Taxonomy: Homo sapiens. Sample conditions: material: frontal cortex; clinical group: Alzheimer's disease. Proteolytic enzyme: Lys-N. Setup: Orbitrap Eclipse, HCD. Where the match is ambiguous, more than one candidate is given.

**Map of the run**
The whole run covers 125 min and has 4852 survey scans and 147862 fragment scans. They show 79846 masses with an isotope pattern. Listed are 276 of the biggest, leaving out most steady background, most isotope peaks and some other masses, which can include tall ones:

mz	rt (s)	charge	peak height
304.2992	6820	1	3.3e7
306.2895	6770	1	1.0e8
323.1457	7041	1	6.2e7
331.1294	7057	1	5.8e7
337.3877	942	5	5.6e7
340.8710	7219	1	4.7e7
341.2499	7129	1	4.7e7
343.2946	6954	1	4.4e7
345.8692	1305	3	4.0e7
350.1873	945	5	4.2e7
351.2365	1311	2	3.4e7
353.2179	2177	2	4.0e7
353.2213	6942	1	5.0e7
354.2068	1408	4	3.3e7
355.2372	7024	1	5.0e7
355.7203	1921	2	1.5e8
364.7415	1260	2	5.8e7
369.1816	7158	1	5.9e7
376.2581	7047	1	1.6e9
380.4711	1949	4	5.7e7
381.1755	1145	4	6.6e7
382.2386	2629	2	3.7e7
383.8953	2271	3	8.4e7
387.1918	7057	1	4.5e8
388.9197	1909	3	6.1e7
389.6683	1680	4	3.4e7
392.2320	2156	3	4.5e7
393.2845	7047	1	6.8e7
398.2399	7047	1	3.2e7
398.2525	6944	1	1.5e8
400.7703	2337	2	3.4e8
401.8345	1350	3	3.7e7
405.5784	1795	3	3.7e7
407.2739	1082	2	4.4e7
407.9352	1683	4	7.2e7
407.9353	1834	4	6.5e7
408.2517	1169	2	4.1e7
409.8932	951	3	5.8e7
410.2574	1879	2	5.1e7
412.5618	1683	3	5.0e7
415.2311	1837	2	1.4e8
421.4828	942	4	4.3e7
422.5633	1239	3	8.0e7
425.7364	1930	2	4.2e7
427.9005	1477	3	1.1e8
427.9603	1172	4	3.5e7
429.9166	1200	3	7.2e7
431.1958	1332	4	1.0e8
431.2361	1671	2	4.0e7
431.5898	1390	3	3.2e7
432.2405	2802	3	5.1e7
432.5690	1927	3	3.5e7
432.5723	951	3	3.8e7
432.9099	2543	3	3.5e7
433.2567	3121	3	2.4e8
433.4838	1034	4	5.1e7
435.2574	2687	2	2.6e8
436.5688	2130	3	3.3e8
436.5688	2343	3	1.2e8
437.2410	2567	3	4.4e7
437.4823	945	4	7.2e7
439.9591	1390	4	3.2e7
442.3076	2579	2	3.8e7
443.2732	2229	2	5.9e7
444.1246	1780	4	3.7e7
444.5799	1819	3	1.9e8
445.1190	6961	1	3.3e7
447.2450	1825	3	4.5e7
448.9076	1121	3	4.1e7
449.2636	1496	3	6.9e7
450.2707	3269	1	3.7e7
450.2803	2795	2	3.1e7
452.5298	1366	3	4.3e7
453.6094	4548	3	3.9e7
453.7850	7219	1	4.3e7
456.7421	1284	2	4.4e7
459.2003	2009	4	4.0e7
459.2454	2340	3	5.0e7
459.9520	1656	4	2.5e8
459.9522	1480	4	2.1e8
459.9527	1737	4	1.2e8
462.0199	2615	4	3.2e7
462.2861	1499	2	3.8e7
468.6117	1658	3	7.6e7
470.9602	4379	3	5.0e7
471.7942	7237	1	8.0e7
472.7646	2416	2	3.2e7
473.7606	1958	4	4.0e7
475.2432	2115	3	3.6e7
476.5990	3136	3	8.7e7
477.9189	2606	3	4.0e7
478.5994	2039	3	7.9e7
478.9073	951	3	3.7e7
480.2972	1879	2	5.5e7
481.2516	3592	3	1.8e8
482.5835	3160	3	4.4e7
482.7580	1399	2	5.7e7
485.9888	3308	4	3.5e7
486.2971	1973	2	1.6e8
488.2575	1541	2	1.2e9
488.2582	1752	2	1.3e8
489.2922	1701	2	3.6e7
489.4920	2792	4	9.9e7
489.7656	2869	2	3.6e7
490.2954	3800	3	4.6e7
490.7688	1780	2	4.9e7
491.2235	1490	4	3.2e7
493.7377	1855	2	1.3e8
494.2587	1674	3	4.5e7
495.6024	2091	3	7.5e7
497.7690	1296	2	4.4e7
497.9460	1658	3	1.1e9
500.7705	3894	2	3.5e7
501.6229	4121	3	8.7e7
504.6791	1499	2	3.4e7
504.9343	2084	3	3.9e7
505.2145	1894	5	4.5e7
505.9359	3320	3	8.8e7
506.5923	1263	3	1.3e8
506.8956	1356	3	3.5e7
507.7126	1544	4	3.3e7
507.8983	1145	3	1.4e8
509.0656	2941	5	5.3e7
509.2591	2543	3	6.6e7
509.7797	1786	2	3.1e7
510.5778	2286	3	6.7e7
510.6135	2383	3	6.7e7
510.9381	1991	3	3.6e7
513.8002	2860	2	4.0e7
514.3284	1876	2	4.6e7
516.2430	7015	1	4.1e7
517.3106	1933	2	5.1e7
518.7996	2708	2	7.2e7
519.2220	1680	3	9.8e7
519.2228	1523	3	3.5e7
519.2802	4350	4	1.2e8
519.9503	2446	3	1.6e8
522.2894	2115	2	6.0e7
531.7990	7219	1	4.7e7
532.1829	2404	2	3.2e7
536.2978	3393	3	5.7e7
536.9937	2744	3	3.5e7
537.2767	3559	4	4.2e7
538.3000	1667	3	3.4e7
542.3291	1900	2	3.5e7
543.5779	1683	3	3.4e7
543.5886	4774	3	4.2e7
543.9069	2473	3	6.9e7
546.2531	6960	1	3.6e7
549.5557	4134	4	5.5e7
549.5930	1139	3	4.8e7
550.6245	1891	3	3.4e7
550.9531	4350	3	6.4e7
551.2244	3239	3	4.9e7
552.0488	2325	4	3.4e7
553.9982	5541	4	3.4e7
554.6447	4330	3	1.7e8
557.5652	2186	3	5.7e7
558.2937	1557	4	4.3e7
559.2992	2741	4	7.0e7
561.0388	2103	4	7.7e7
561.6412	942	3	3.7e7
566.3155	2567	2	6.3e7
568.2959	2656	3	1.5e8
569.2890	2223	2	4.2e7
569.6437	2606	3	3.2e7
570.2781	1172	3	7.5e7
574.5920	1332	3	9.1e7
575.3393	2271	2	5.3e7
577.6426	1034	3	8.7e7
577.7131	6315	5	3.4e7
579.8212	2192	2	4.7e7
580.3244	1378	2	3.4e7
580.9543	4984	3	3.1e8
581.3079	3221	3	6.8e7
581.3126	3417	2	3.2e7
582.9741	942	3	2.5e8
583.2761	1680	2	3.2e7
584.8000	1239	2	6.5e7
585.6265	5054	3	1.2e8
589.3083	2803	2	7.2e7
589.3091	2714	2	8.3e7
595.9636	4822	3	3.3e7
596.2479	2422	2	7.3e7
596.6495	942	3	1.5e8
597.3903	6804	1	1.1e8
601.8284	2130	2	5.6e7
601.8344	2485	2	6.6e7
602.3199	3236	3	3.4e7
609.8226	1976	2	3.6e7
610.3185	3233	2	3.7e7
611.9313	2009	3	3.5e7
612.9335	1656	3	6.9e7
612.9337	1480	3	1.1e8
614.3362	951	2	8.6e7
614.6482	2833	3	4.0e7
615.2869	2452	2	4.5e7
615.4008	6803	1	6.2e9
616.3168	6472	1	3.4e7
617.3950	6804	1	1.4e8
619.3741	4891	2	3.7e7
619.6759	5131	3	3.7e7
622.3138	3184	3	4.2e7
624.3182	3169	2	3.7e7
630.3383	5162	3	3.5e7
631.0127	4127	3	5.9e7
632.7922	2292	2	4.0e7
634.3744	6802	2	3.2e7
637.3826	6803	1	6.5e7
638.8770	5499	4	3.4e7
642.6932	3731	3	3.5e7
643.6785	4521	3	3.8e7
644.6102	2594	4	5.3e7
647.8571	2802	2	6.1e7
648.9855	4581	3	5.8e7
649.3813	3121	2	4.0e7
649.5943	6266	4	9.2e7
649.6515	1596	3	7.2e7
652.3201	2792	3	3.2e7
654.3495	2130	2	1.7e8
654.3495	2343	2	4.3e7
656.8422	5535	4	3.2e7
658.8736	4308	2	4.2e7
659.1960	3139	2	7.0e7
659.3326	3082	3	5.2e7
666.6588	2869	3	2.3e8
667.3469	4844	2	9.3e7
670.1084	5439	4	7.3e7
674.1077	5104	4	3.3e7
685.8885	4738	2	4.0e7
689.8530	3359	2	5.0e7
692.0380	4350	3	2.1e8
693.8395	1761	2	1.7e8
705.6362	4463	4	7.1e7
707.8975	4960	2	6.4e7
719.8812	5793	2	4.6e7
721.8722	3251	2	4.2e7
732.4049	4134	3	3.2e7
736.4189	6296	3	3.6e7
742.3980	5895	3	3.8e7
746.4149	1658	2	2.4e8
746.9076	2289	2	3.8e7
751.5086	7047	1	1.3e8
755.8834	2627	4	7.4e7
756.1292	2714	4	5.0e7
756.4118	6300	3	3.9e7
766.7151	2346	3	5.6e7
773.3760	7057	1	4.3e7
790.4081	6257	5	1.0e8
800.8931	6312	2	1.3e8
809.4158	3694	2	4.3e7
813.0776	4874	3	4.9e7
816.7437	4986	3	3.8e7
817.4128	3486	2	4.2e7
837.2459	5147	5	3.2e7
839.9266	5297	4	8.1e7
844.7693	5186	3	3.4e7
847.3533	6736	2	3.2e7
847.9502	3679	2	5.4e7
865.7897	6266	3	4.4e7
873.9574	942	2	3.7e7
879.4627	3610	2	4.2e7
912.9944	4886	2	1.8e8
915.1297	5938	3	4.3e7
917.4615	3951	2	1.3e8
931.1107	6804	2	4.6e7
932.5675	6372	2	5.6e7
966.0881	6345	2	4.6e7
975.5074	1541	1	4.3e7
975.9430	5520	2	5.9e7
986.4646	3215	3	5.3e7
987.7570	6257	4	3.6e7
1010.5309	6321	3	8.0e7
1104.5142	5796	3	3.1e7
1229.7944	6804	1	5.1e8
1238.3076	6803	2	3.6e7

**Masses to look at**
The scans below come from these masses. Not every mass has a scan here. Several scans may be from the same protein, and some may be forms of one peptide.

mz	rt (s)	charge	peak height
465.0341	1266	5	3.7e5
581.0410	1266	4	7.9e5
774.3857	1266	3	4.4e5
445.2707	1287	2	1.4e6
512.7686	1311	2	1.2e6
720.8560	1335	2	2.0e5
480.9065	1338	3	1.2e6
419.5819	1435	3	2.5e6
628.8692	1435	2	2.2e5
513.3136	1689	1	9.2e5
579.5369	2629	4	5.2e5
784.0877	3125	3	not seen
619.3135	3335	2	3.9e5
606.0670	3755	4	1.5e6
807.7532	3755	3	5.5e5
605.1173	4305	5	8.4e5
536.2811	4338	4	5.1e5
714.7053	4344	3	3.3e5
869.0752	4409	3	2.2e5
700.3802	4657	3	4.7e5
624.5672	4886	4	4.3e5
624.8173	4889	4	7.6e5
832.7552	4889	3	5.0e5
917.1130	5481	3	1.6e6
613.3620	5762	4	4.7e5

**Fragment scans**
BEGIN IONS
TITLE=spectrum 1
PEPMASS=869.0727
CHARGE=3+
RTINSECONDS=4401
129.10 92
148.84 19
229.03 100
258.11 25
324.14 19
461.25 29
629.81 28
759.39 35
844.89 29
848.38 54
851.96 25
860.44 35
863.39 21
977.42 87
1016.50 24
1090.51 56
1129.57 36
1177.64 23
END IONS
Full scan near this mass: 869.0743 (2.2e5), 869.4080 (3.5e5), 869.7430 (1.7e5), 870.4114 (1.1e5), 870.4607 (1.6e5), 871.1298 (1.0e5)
Peak assignments: y8 (977.42), y9 (1090.51), y7 (848.38), b9 (1129.57), b6 (759.39), y4 (461.25), b10(2+) (629.81), b8 (1016.50), parent-17(3+) (863.39)
Assignment: KM(ox)QQNIQELEEQLEEEESARQ
Assignment confidence: very likely
Alternatives: none in contention
Source protein: Myosin-9 (MYH9, P35579)

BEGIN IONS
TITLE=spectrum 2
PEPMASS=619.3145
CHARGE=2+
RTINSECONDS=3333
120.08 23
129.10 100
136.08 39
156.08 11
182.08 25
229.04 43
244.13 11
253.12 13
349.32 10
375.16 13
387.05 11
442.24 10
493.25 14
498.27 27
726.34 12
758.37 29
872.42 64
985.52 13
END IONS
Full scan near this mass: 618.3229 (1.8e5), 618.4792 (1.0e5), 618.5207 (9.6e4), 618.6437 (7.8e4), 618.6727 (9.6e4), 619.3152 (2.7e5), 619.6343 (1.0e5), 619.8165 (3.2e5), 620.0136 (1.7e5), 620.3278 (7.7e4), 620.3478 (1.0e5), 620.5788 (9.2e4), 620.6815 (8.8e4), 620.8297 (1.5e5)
Peak assignments: b8 (872.42), Y immonium (136.08), b7 (758.37), b5 (498.27), y1 (182.08), b9 (985.52), int(PYN) (375.16), y2 (253.12)
Assignment: KNPASPYNLAY
Assignment confidence: near certain
Alternatives: none in contention
Source protein: Renin receptor (ATP6AP2, O75787)

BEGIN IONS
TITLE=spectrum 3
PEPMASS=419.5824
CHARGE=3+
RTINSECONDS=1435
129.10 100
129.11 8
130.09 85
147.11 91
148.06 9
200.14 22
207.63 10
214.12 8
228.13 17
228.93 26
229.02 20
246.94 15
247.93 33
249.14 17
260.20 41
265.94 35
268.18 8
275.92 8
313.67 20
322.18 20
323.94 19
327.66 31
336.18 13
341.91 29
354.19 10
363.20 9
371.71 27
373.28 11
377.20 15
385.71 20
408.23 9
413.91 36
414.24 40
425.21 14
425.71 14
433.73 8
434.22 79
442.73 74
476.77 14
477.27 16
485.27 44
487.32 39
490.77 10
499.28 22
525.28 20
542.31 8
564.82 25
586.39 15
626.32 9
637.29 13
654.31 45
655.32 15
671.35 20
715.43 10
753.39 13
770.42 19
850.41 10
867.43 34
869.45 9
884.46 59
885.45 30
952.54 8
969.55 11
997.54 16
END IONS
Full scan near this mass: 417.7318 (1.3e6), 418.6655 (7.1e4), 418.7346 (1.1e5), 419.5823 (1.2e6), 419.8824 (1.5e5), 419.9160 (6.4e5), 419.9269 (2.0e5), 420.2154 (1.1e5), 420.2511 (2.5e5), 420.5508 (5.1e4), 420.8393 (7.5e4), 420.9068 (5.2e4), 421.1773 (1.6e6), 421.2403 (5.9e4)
Peak assignments: y1-18 (129.10), y1 (147.11), y1-17 (130.09), b7-17(2+) (434.22), b7(2+) (442.73), b7 (884.46), b5-17 (654.31), y2 (260.20), b3 (414.24), y4 (487.32), parent-17(3+) (413.91), b7-17 (867.43), b5-17(2+) (327.66), y9(2+) (564.82), int(NI-28) (200.14), b8(2+) (499.28), b5 (671.35), b6(2+) (385.71), b4-17 (525.28), b6 (770.42), int(NI) (228.13), b8 (997.54), b6-17(2+) (377.20), y5 (586.39), b5(2+) (336.18), b6-17 (753.39), y3 (373.28), a8 (969.55), b8-17(2+) (490.77), y6 (715.43), b3(2+) (207.63), int(VN) (214.12), b4 (542.31), b7-18(2+) (433.73), R immonium (129.11), b2-17 (268.18)
Assignment: KREQEVNILK
Assignment confidence: near certain
Alternatives: none in contention
Source protein: Myosin-9 (MYH9, P35579)

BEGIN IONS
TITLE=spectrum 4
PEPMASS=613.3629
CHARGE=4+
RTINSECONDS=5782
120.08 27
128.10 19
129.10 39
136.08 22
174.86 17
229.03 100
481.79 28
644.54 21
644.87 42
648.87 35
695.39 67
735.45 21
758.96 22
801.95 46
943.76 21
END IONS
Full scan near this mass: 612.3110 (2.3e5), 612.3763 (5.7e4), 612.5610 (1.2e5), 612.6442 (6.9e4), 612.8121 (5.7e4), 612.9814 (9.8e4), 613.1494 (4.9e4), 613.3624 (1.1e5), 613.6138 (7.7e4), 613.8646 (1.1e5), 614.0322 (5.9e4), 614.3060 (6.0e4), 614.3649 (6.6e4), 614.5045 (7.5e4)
Peak assignments: y12(2+) (695.39), y14(2+) (801.95), y11(2+) (644.87), b9(2+) (481.79), F immonium (120.08), b7 (735.45)
Assignment: KVSHLLGINVTDFTRGILTPRI
Assignment confidence: toss-up
Alternatives: none in contention
Source protein: Myosin-9 (MYH9, P35579), if the peptide is right

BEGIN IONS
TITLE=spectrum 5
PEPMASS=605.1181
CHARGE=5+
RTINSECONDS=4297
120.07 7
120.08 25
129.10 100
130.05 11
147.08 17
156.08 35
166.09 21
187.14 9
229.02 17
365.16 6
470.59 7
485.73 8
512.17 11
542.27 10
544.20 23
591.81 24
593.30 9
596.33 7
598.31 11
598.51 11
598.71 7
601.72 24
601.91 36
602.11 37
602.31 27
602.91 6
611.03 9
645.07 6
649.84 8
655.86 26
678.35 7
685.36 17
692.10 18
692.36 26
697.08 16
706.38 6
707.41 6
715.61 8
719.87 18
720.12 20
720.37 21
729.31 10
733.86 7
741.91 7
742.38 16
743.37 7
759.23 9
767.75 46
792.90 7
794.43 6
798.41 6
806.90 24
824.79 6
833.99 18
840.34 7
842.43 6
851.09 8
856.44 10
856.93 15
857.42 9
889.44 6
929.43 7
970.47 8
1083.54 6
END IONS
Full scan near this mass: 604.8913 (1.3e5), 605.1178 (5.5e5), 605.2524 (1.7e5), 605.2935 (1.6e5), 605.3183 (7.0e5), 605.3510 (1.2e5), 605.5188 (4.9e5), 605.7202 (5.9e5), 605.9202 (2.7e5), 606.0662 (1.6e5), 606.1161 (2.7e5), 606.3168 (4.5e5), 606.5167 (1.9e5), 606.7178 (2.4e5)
Peak assignments: y1 (156.08), y12(2+) (655.86), b2-18(2+) (120.08), b14(2+) (806.90), parent-17(5+) (601.72), y11(2+) (591.81), y5 (544.20), b12(2+) (685.36), b13(2+) (742.38), b15(2+) isotope (856.93), y7 (729.31), b15(2+) (856.44), y10(2+) (542.27), b10(2+) (593.30), b11(2+) (649.84), y9 (970.47), y9(2+) (485.73), y23(3+) (851.09), y8-17 (840.34), y13(3+) (470.59), b13-17(2+) (733.86), y10 (1083.54), y7(2+) (365.16)
Assignment: KQTLENERGELANEVKVLLQGKGDSEH
Assignment confidence: near certain
Alternatives: none in contention
Source protein: Myosin-9 (MYH9, P35579)

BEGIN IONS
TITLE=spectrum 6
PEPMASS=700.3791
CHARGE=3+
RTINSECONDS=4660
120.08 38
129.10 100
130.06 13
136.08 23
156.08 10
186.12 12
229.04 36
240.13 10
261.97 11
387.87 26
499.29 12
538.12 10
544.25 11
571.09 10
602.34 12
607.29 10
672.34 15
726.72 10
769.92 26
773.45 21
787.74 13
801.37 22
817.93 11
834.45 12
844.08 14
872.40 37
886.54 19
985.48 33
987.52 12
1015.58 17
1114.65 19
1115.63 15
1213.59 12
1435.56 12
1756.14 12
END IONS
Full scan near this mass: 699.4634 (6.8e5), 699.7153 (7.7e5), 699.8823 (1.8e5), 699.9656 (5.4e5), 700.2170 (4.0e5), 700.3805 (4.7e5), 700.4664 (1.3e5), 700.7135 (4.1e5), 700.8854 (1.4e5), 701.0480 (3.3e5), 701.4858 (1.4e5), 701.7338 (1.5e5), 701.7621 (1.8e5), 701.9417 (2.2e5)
Peak assignments: b8 (872.40), b9 (985.48), y14-18(2+) (769.92), b7 (801.37), y7 (773.45), y8 (886.54), y10 (1114.65), y9 (1015.58), b11 (1213.59), y9-18(2+) (499.29), b11(2+) (607.29), b2-18 (240.13)
Assignment: KEEVGEEAIVELVENGKKV
Assignment confidence: very likely
Alternatives: none in contention
Source protein: Myosin-9 (MYH9, P35579)

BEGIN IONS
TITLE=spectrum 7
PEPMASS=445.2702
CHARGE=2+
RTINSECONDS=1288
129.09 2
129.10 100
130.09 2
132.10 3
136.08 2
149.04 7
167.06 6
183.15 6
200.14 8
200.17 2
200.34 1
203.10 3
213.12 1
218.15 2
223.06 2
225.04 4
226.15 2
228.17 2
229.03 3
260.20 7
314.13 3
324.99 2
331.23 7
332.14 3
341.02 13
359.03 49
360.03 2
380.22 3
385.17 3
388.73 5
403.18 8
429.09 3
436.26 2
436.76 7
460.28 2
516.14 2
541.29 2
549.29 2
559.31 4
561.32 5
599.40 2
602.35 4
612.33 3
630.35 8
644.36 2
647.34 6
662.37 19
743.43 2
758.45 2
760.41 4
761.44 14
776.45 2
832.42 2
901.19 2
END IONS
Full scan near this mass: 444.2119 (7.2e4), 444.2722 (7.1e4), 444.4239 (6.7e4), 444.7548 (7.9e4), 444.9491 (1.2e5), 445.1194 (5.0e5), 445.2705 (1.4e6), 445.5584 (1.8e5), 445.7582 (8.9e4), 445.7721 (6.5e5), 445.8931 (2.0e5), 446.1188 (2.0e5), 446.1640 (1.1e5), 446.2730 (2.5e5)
Peak assignments: y6 (662.37), y7 (761.44), int(TTEA) (403.18), b6 (630.35), y2 (260.20), y3 (331.23), parent-17(2+) (436.76), y5 (561.32), b5 (559.31), a6 (602.35), int(TTE) (332.14), y1 (132.10), int(TTE-18) (314.13), b6-18 (612.33), y7-18 (743.43), y6-18 (644.36), b2 (228.17), b7 (758.45), a2 (200.17), y4 (460.28), b5-18 (541.29), parent-18(2+) (436.26)
Assignment: KVTTEAKL
Assignment confidence: near certain
Alternatives: none in contention
Source protein: Myosin-9 (MYH9, P35579)

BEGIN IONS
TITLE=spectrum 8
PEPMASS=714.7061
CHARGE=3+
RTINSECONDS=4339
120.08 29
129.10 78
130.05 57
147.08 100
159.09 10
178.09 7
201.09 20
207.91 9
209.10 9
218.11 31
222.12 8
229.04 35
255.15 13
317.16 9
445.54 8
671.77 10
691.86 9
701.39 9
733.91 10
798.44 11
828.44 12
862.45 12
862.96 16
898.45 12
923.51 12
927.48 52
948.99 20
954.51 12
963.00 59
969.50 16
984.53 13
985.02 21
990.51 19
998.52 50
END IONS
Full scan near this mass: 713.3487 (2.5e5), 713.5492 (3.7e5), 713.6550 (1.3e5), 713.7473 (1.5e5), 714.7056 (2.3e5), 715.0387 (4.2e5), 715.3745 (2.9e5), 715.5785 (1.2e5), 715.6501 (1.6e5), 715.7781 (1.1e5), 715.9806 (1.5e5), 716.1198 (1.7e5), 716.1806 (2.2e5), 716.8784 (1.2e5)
Peak assignments: y1 (147.08), b2(2+) (129.10), b17(2+) (963.00), y1-17 (130.05), b16(2+) (927.48), b18(2+) (998.52), y2 (218.11), y2-17 (201.09), b15(2+) (862.96), b14(2+) (798.44)
Assignment: KKEEELQAALARVEEEAAQ
Assignment confidence: very likely
Alternatives: none in contention
Source protein: Myosin-9 (MYH9, P35579)

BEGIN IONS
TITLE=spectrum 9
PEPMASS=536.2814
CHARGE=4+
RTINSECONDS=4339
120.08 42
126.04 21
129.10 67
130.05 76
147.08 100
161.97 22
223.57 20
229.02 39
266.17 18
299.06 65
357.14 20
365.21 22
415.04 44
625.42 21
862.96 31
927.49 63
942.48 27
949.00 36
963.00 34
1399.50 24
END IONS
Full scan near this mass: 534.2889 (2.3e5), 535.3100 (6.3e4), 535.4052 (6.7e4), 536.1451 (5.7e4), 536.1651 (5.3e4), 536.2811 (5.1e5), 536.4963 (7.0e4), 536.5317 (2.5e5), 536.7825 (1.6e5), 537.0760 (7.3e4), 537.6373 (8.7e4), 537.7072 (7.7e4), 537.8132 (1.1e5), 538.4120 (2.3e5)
The same neutral mass as scan 8, at another charge and at about the same time. Recurring here: that scan's b2(2+), b15(2+), b16(2+), b17(2+) and y1.
Peak assignments: y1 (147.08), y1-17 (130.05), b2(2+) (129.10), b16(2+) (927.49), b17(2+) (963.00), b15(2+) (862.96)
Assignment: KKEEELQAALARVEEEAAQ
Assignment confidence: very likely
Alternatives: none in contention
Source protein: Myosin-9 (MYH9, P35579)

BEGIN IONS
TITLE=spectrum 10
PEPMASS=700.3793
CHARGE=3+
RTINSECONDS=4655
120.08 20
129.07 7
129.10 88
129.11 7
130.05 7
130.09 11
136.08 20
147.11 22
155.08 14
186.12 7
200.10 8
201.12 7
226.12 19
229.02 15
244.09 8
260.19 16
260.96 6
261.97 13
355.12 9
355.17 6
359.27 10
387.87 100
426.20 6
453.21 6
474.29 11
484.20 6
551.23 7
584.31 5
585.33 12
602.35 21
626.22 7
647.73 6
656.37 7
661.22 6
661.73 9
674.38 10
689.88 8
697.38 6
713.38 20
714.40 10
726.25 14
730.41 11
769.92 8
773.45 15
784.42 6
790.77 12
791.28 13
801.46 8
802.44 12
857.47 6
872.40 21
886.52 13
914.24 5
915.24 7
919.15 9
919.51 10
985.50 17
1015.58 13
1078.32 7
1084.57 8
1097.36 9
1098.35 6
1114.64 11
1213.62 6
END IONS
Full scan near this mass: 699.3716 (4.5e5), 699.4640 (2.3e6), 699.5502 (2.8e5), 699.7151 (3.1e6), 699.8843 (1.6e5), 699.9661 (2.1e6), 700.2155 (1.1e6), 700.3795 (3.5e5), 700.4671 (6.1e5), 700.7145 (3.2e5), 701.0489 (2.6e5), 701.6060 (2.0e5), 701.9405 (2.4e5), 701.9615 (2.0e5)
Same precursor as scan 6 and at about the same time. Shared peaks include that scan's b8, b9, b11, y7, y8, y9 and y10.
Peak assignments: b8 (872.40), b13(2+) (713.38), b9 (985.50), y7 (773.45), y9 (1015.58), y8 (886.52), y10 (1114.64), y6 (674.38), y13(2+) (714.40), y14-18(2+) (769.92), b10 (1084.57), y6-18 (656.37), b11 (1213.62)
Assignment: KEEVGEEAIVELVENGKKV
Assignment confidence: very likely
Alternatives: none in contention
Source protein: Myosin-9 (MYH9, P35579)

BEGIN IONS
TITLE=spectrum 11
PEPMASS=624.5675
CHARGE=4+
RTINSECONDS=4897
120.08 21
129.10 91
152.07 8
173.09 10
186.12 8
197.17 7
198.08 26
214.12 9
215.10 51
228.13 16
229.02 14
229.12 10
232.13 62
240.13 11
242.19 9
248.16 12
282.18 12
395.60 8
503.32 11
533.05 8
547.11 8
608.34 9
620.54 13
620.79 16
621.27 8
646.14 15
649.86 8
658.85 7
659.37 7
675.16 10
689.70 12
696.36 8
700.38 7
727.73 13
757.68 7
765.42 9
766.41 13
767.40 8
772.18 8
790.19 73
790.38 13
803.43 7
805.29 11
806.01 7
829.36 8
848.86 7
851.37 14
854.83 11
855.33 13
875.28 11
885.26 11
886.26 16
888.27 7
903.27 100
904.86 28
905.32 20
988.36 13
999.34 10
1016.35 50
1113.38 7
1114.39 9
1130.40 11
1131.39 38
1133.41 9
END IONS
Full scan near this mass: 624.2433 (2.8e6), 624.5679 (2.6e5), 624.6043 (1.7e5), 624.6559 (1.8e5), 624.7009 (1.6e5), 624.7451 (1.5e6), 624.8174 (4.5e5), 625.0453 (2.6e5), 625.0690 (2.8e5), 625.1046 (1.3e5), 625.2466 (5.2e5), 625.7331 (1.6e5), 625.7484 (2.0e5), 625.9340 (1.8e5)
Peak assignments: F immonium (120.08), y7 (851.37), b13(2+) (766.41), y3-18(2+) (173.09), b2 (242.19), b10(2+) (608.34), b11-18(2+) (649.86), y5 (621.27), b12-18(2+) (700.38)
Assignment: KLLEDRIAEFTTNLTEEEEKS
Assignment confidence: very likely
Alternatives: none in contention
Source protein: Myosin-9 (MYH9, P35579)

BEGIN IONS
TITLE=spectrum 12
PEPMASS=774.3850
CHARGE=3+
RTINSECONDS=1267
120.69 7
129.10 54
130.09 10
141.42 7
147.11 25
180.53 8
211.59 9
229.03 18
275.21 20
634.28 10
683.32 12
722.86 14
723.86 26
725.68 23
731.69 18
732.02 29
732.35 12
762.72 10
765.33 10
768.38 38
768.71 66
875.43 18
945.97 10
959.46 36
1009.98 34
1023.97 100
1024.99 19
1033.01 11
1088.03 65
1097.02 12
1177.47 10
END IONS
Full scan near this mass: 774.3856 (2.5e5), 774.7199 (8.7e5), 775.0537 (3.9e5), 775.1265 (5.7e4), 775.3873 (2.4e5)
Peak assignments: b17(2+) (1023.97), parent-17(3+) (768.71), b18(2+) (1088.03), y1-18 (129.10), parent-18(3+) (768.38), b16(2+) (959.46), y18(3+) isotope (732.02), y12(2+) (723.86), y1 (147.11), y2 (275.21), b7 (875.43), y18(3+) (731.69), b12(2+) (722.86), y18(2+) (1097.02), y1-17 (130.09)
Assignment: KAQFERDLQGRDEQSEEKK
Assignment confidence: very likely
Alternatives: none in contention
Source protein: Myosin-9 (MYH9, P35579)

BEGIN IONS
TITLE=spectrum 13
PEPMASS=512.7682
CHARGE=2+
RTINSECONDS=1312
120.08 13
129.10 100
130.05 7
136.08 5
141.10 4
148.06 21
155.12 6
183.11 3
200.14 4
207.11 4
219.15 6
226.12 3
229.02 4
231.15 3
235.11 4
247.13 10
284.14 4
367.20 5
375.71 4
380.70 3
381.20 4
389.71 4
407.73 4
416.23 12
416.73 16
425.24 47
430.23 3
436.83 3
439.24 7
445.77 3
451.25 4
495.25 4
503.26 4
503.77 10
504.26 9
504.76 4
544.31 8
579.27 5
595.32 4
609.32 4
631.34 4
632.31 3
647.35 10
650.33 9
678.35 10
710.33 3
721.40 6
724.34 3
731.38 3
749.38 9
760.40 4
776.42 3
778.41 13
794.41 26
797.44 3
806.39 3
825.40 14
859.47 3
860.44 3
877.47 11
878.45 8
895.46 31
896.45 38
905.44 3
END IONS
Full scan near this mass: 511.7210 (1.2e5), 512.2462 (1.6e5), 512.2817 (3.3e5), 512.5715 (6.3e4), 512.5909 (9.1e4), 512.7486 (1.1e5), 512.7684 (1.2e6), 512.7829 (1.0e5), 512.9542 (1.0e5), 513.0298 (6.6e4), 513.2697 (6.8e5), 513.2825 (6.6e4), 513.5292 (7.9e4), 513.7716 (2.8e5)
Peak assignments: y8 (896.45), y1 (148.06), y7 (825.40), F immonium (120.08), b7 (778.41), b8 (877.47), parent-18(2+) (503.77), y2 (247.13), parent-17(2+) (504.26), b5 (544.31), b8(2+) (439.24), y1-18 (130.05), y5 (609.32), b6 (631.34), b7(2+) (389.71), b2 (200.14), b7-18 (760.40), b7-17(2+) (381.20), y6 (724.34), b8-18(2+) (430.23), b8-17 (860.44), b8-18 (859.47), b2-17 (183.11), b7-18(2+) (380.70)
Assignment: KATDKSFVE
Assignment confidence: near certain
Alternatives: none in contention
Source protein: Myosin-9 (MYH9, P35579) (or a close relative)

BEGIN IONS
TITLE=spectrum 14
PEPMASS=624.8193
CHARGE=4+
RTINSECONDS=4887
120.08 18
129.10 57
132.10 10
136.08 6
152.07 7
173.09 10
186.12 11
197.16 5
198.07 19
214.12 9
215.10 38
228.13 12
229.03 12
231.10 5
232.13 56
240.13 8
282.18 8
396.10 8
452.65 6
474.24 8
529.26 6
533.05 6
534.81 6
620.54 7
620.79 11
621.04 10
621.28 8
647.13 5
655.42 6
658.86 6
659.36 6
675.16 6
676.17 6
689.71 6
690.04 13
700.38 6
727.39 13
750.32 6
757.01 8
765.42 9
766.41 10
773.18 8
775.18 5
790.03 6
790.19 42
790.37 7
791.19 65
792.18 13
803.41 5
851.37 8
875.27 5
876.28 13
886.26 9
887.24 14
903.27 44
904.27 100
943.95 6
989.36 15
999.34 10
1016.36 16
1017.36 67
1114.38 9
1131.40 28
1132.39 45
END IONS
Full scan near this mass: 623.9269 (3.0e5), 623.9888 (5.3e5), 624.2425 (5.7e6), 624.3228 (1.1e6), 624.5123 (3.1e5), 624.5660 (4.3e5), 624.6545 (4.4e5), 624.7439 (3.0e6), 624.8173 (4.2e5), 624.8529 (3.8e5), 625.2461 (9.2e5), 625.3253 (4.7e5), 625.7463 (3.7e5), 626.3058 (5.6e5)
Peak assignments: F immonium (120.08), y3-18(2+) (173.09), b13(2+) (766.41), y7 (851.37), y5 (621.28), b11(2+) isotope (659.36), b12-18(2+) (700.38), b11(2+) (658.86), y6 (750.32), b9(2+) (534.81)
Assignment: KLLEDRIAEFTTNLTEEEEKS with an M+1 precursor
Assignment confidence: very likely
Alternatives: none in contention
Source protein: Myosin-9 (MYH9, P35579)

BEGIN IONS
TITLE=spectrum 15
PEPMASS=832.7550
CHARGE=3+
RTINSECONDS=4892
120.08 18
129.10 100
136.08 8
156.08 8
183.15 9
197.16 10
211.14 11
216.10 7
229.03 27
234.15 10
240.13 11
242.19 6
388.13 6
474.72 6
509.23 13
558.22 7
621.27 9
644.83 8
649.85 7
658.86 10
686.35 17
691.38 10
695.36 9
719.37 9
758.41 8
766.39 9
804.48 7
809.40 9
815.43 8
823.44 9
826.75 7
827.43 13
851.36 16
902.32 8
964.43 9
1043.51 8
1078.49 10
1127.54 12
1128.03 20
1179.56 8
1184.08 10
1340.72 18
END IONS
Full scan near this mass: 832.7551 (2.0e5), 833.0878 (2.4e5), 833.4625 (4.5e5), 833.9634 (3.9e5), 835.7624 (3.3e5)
Peak assignments: y19(2+) isotope (1128.03), F immonium (120.08), y7 (851.36), y19(2+) (1127.54), b11(2+) (658.86), y20(2+) (1184.08), y9 (1078.49), y2 (234.15), y8 (964.43), y5 (621.27), y10 (1179.56), parent-17(3+) (826.75), b11-18(2+) (649.85), b2 (242.19)
Assignment: KLLEDRIAEFTTNLTEEEEKS with an M+1 precursor
Assignment confidence: very likely
Alternatives: none in contention
Source protein: Myosin-9 (MYH9, P35579)

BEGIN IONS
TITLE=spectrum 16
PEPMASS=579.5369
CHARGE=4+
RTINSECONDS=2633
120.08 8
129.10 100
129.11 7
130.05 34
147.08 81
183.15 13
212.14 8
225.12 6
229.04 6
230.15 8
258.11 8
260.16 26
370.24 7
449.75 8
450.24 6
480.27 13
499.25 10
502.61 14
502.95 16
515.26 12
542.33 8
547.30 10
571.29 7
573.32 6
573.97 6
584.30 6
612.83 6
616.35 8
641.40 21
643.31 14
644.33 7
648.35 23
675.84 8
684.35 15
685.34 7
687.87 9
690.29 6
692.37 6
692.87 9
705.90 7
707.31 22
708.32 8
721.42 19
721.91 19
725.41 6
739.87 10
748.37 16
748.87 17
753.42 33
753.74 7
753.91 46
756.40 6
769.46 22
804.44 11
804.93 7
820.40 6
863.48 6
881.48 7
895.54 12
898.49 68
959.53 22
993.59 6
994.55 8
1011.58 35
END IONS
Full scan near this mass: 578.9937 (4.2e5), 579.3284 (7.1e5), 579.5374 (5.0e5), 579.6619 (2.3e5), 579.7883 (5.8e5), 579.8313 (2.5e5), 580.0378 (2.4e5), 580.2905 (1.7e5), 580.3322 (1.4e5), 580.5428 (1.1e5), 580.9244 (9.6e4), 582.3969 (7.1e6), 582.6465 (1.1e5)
Peak assignments: y1 (147.08), y1-17 (130.05), y5 (707.31), y12-18(2+) (748.87), b13(2+) (748.37), b12(2+) (684.35), y5-64 (643.31), y4-64 (515.26), b13-17(2+) (739.87), b13(3+) (499.25), b2-18 (212.14), b12-17(2+) (675.84), b2 (230.15), b14(2+) (804.93), R immonium (129.11), b10(2+) (584.30), y5-17 (690.29), y6 (820.40), y6-64 (756.40)
Assignment: KTLEEEAKTHEAQIQEM(ox)RQ
Assignment confidence: very likely
Alternatives: none in contention
Source protein: Myosin-9 (MYH9, P35579)

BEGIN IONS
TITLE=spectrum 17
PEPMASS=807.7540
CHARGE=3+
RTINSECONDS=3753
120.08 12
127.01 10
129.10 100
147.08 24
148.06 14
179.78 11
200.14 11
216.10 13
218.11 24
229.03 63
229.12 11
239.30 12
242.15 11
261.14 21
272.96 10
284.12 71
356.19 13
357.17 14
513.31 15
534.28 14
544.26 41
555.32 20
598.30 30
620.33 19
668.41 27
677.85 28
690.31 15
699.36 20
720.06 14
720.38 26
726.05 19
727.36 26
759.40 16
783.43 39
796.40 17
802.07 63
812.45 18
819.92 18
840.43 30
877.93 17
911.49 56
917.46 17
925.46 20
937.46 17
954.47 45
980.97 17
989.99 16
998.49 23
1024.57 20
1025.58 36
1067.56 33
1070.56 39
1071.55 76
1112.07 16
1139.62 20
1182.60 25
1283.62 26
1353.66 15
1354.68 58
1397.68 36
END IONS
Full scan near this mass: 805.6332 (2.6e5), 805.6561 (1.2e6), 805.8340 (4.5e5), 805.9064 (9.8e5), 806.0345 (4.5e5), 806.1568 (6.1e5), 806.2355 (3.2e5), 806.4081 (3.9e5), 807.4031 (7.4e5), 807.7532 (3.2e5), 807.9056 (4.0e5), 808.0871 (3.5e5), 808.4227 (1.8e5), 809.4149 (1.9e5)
Peak assignments: parent-17(3+) (802.07), b12 (1354.68), b8 (911.49), y8 (954.47), b7 (783.43), y12 (1397.68), y9 (1067.56), y7 (840.43), y5 (598.30), b12(2+) (677.85), b6 (668.41), y6 (727.36), y11 (1283.62), y10 (1182.60), y2 (218.11), y1 (147.08), y16-17(2+) (925.46), y12(2+) (699.36), b9 (1024.57), b5 (555.32), b11(2+) (620.33), y14(2+) (819.92), y8-17 (937.46), int(QID) (357.17), y9(2+) (534.28), int(NT) (216.10), int(NLQ) (356.19), int(ID) (229.12), b2 (200.14), int(LQ) (242.15)
Assignment: KANLQIDQINTDLNLERSHAQ
Assignment confidence: near certain
Alternatives: none in contention
Source protein: Myosin-9 (MYH9, P35579)

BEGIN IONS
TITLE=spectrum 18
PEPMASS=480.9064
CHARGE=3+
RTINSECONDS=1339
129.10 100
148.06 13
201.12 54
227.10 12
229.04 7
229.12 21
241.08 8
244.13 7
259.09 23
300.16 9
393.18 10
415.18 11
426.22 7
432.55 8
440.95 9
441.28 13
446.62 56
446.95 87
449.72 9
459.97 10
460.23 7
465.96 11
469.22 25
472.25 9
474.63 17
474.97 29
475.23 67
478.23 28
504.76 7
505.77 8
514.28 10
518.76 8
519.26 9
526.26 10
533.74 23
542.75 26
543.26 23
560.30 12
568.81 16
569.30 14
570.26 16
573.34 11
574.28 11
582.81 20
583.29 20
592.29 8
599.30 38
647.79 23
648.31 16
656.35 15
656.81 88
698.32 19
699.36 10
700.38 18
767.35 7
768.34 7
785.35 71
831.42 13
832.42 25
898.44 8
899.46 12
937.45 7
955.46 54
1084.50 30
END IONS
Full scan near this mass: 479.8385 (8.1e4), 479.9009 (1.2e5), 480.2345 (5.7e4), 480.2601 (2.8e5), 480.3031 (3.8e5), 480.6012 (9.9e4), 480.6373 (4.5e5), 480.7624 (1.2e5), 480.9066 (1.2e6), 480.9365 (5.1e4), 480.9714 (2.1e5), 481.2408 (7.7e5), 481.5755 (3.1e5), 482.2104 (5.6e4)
Peak assignments: y11(2+) (656.81), y6 (785.35), parent-17(3+) (475.23), int(LS) (201.12), y8 (955.46), y10(2+) (599.30), y9 (1084.50), y8(2+) (478.23), y9(2+) (542.75), b4-17 (469.22), y2-18 (259.09), y9-18(2+) (533.74), int(DL) (229.12), b10(2+) (582.81), y5 (698.32), y4 (570.26), y1 (148.06), b2-17 (227.10), int(DLEG) (415.18), y6(2+) (393.18), b5-17 (526.26), b9(2+) (514.28), int(LEG) (300.16), y7(2+) (449.72), y7 (898.44), b9-17(2+) (505.77), b2 (244.13), y6-18 (767.35), y6-17 (768.34), y8-18 (937.45)
Assignment: KDLEGLSQRHEE
Assignment confidence: near certain
Alternatives: none in contention
Source protein: Myosin-9 (MYH9, P35579)

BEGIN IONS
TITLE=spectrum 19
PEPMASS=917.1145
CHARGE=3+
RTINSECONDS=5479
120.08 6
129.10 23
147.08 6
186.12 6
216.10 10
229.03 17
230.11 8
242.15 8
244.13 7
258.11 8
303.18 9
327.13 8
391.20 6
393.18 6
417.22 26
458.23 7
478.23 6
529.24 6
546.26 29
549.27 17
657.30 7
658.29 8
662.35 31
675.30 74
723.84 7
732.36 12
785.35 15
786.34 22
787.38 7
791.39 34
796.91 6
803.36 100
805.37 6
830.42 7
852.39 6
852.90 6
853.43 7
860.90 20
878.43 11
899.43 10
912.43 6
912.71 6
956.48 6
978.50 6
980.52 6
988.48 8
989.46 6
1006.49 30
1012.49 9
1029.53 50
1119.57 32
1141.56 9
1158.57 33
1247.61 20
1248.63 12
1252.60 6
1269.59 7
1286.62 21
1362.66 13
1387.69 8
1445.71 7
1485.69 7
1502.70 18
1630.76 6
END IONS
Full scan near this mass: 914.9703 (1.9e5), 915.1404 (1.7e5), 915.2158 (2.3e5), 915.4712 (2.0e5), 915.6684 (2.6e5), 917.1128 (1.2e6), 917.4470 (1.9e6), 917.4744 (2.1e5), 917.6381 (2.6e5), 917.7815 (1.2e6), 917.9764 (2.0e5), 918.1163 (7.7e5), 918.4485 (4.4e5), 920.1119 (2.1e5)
Peak assignments: y6 (803.36), y5 (675.30), y8 (1029.53), b7 (791.39), y9 (1158.57), b10 (1119.57), b6 (662.35), b9 (1006.49), y4 (546.26), y3 (417.22), y6-17 (786.34), y10 (1286.62), b15(2+) (860.90), b11 (1247.61), y12 (1502.70), b5 (549.27), y6-18 (785.35), b12 (1362.66), b13(2+) (732.36), b8 (878.43), int(SQ) (216.10), y7-17 (899.43), y9-17 (1141.56), y8-17 (1012.49), y2 (303.18), b9-18 (988.48), int(QL) (242.15), y11 (1387.69), int(QE) (258.11), y5-17 (658.29), int(TQ) (230.11), b13-17(2+) (723.84), y12-17 (1485.69), b2 (244.13), y5-18 (657.30), y10-17 (1269.59), b14-18(2+) (787.38), b13-18 (1445.71), y6-18(2+) (393.18), y1 (147.08), y13 (1630.76), b9-17 (989.46), F immonium (120.08), b4 (478.23), b15-17(2+) (852.39), b3 (391.20), y4-17 (529.24)
Assignment: KDFSALESQLQDTQELLQEENRQ
Assignment confidence: near certain
Alternatives: none in contention
Source protein: Myosin-9 (MYH9, P35579)

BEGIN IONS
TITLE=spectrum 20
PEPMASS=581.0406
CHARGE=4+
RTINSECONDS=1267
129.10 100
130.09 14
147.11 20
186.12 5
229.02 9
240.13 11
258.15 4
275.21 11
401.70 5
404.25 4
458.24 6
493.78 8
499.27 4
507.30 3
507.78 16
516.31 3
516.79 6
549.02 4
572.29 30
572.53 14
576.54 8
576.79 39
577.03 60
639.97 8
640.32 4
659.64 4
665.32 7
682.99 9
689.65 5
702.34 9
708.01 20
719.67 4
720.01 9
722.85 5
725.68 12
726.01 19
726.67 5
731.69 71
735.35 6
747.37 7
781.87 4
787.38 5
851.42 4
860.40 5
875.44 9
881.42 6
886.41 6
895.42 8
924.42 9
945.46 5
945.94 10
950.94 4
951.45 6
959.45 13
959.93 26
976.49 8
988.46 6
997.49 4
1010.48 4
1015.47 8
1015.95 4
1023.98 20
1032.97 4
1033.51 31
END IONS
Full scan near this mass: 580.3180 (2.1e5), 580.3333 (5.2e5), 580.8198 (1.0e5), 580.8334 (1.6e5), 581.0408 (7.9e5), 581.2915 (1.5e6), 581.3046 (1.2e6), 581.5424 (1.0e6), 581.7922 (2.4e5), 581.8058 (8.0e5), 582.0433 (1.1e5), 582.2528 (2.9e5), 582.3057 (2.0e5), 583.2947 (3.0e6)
Same neutral mass as scan 12, at another charge and at about the same time. The peaks in common include scan 12's b7, b16(2+), b17(2+), y1, y2 and y18(3+).
Peak assignments: y1-18 (129.10), y18(3+) (731.69), parent-17(4+) isotope (577.03), parent-17(4+) (576.79), b17(2+) (1023.98), y1 (147.11), y17(3+) (708.01), b18(3+) isotope (726.01), y1-17 (130.09), b16(2+) (959.45), b18(3+) (725.68), y2 (275.21), b7 (875.44), b17(3+) (682.99), parent-18(4+) (576.54), b16(3+) (639.97), b17-17(2+) (1015.47), y16(3+) (665.32), y16-18(2+) (988.46), b15-17(2+) (886.41), b4-17 (458.24), b13(2+) (787.38), y7-17 (860.40), y4-18(2+) (258.15), y3 (404.25), b14(2+) (851.42), b16-17(2+) (950.94), y16(2+) (997.49)
Assignment: KAQFERDLQGRDEQSEEKK
Assignment confidence: near certain
Alternatives: none in contention
Source protein: Myosin-9 (MYH9, P35579)

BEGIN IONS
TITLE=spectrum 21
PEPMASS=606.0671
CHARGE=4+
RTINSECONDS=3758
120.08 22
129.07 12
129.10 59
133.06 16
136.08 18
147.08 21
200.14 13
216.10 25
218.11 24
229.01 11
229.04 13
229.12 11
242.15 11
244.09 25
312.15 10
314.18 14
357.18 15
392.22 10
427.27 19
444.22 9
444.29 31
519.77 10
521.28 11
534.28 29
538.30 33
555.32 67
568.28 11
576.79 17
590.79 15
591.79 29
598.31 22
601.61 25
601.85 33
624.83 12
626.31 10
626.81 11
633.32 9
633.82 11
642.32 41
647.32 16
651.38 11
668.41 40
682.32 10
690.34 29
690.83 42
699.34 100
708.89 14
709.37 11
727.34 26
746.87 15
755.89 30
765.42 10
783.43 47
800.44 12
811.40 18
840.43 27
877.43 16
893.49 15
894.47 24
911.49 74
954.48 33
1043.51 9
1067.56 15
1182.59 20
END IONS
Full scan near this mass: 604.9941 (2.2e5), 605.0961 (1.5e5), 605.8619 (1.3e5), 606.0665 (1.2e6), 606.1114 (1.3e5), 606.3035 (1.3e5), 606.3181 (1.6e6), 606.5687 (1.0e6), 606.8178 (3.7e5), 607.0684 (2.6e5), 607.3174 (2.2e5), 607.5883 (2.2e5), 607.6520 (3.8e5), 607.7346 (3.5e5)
The same neutral mass as scan 17, in a different charge state and at about the same time. Shared peaks include that scan's y5, y6, y7, y8, y9, y9(2+), y10 and y12(2+).
Peak assignments: y12(2+) (699.34), b8 (911.49), b5 (555.32), b7 (783.43), y12-17(2+) (690.83), y11(2+) (642.32), b6 (668.41), y8 (954.48), b5-17 (538.30), y13(2+) (755.89), y10(2+) (591.79), y12-18(2+) (690.34), y9(2+) (534.28), y7 (840.43), y6 (727.34), int(DQ) (244.09), int(NT) (216.10), y2 (218.11), b8-17 (894.47), y5 (598.31), y1 (147.08), y10 (1182.59), b4 (427.27), y14-17(2+) (811.40), y15(2+) (877.43), y9 (1067.56), b8-18 (893.49), int(QID) (357.18), y13-18(2+) (746.87), b3 (314.18), b2 (200.14), y1-18 (129.07), int(LQ) (242.15), y11-18(2+) isotope (633.82), int(ID) (229.12), b6-17 (651.38), b7-18 (765.42), b7(2+) (392.22), y11-18(2+) (633.32)
Assignment: KANLQIDQINTDLNLERSHAQ
Assignment confidence: near certain
Alternatives: none in contention
Source protein: Myosin-9 (MYH9, P35579)

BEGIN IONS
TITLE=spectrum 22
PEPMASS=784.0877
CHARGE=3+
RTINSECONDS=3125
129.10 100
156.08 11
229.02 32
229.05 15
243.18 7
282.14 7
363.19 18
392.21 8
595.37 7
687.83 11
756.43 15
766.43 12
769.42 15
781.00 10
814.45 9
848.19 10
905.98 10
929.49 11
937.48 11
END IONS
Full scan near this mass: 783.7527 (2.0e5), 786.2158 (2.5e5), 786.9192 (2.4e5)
Peak assignments: no assignments
Assignment: none found

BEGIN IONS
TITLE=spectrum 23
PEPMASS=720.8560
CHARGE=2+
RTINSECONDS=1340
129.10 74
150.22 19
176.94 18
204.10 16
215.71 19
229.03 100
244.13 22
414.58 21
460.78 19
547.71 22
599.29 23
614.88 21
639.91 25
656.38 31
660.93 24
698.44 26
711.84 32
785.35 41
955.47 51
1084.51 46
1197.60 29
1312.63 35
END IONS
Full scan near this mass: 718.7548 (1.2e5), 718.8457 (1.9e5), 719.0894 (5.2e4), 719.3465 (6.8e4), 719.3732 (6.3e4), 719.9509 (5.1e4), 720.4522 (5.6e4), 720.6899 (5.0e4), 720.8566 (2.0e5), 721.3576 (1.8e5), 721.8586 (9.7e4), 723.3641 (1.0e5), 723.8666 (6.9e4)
The same neutral mass as scan 18, at another charge and at about the same time. Shared peaks include that scan's b2, y6, y8, y9 and y10(2+).
Peak assignments: y8 (955.47), y9 (1084.51), y6 (785.35), y11 (1312.63), y10 (1197.60), y10(2+) (599.29), b2 (244.13)
Assignment: KDLEGLSQRHEE
Assignment confidence: very likely
Alternatives: none in contention
Source protein: Myosin-9 (MYH9, P35579)

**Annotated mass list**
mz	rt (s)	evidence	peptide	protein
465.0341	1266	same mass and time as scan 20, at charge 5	KAQFERDLQGRDEQSEEKK	MYH9
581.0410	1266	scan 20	KAQFERDLQGRDEQSEEKK	MYH9
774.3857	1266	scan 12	KAQFERDLQGRDEQSEEKK	MYH9
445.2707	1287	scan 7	KVTTEAKL	MYH9
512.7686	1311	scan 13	KATDKSFVE	MYH9 (or a close relative)
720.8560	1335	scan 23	KDLEGLSQRHEE	MYH9
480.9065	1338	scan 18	KDLEGLSQRHEE	MYH9
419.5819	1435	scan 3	KREQEVNILK	MYH9
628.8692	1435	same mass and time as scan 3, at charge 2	KREQEVNILK	MYH9
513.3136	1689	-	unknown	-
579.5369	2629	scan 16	KTLEEEAKTHEAQIQEM(ox)RQ	MYH9
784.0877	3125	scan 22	unknown	-
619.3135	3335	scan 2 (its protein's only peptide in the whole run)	KNPASPYNLAY	ATP6AP2 (rests on one peptide)
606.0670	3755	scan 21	KANLQIDQINTDLNLERSHAQ	MYH9
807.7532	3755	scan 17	KANLQIDQINTDLNLERSHAQ	MYH9
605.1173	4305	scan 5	KQTLENERGELANEVKVLLQGKGDSEH	MYH9
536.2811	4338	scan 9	KKEEELQAALARVEEEAAQ	MYH9
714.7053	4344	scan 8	KKEEELQAALARVEEEAAQ	MYH9
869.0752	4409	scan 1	KM(ox)QQNIQELEEQLEEEESARQ	MYH9
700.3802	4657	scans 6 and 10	KEEVGEEAIVELVENGKKV	MYH9
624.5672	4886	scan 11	KLLEDRIAEFTTNLTEEEEKS	MYH9
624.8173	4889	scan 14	KLLEDRIAEFTTNLTEEEEKS with an M+1 precursor	MYH9
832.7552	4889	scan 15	KLLEDRIAEFTTNLTEEEEKS with an M+1 precursor	MYH9
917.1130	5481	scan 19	KDFSALESQLQDTQELLQEENRQ	MYH9
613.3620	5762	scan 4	KVSHLLGINVTDFTRGILTPRI (uncertain)	MYH9, if the peptide is right

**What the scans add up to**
- Scans 1, 3, 5, 6, 7, 8, 9, 10, 11, 12, 13, 14, 15, 16, 17, 18, 19, 20, 21 and 23: 13 peptides of Myosin-9 (MYH9, P35579). These scans cover residues 47-65, 536-544, 940-960, 966-973, 995-1015, 1080-1098, 1164-1192, 1219-1245, 1301-1323, 1392-1403, 1566-1584 and 1754-1774 of its 1960 residues. 1 of the peptides could also come from a close relative. Scan 4 may belong here too.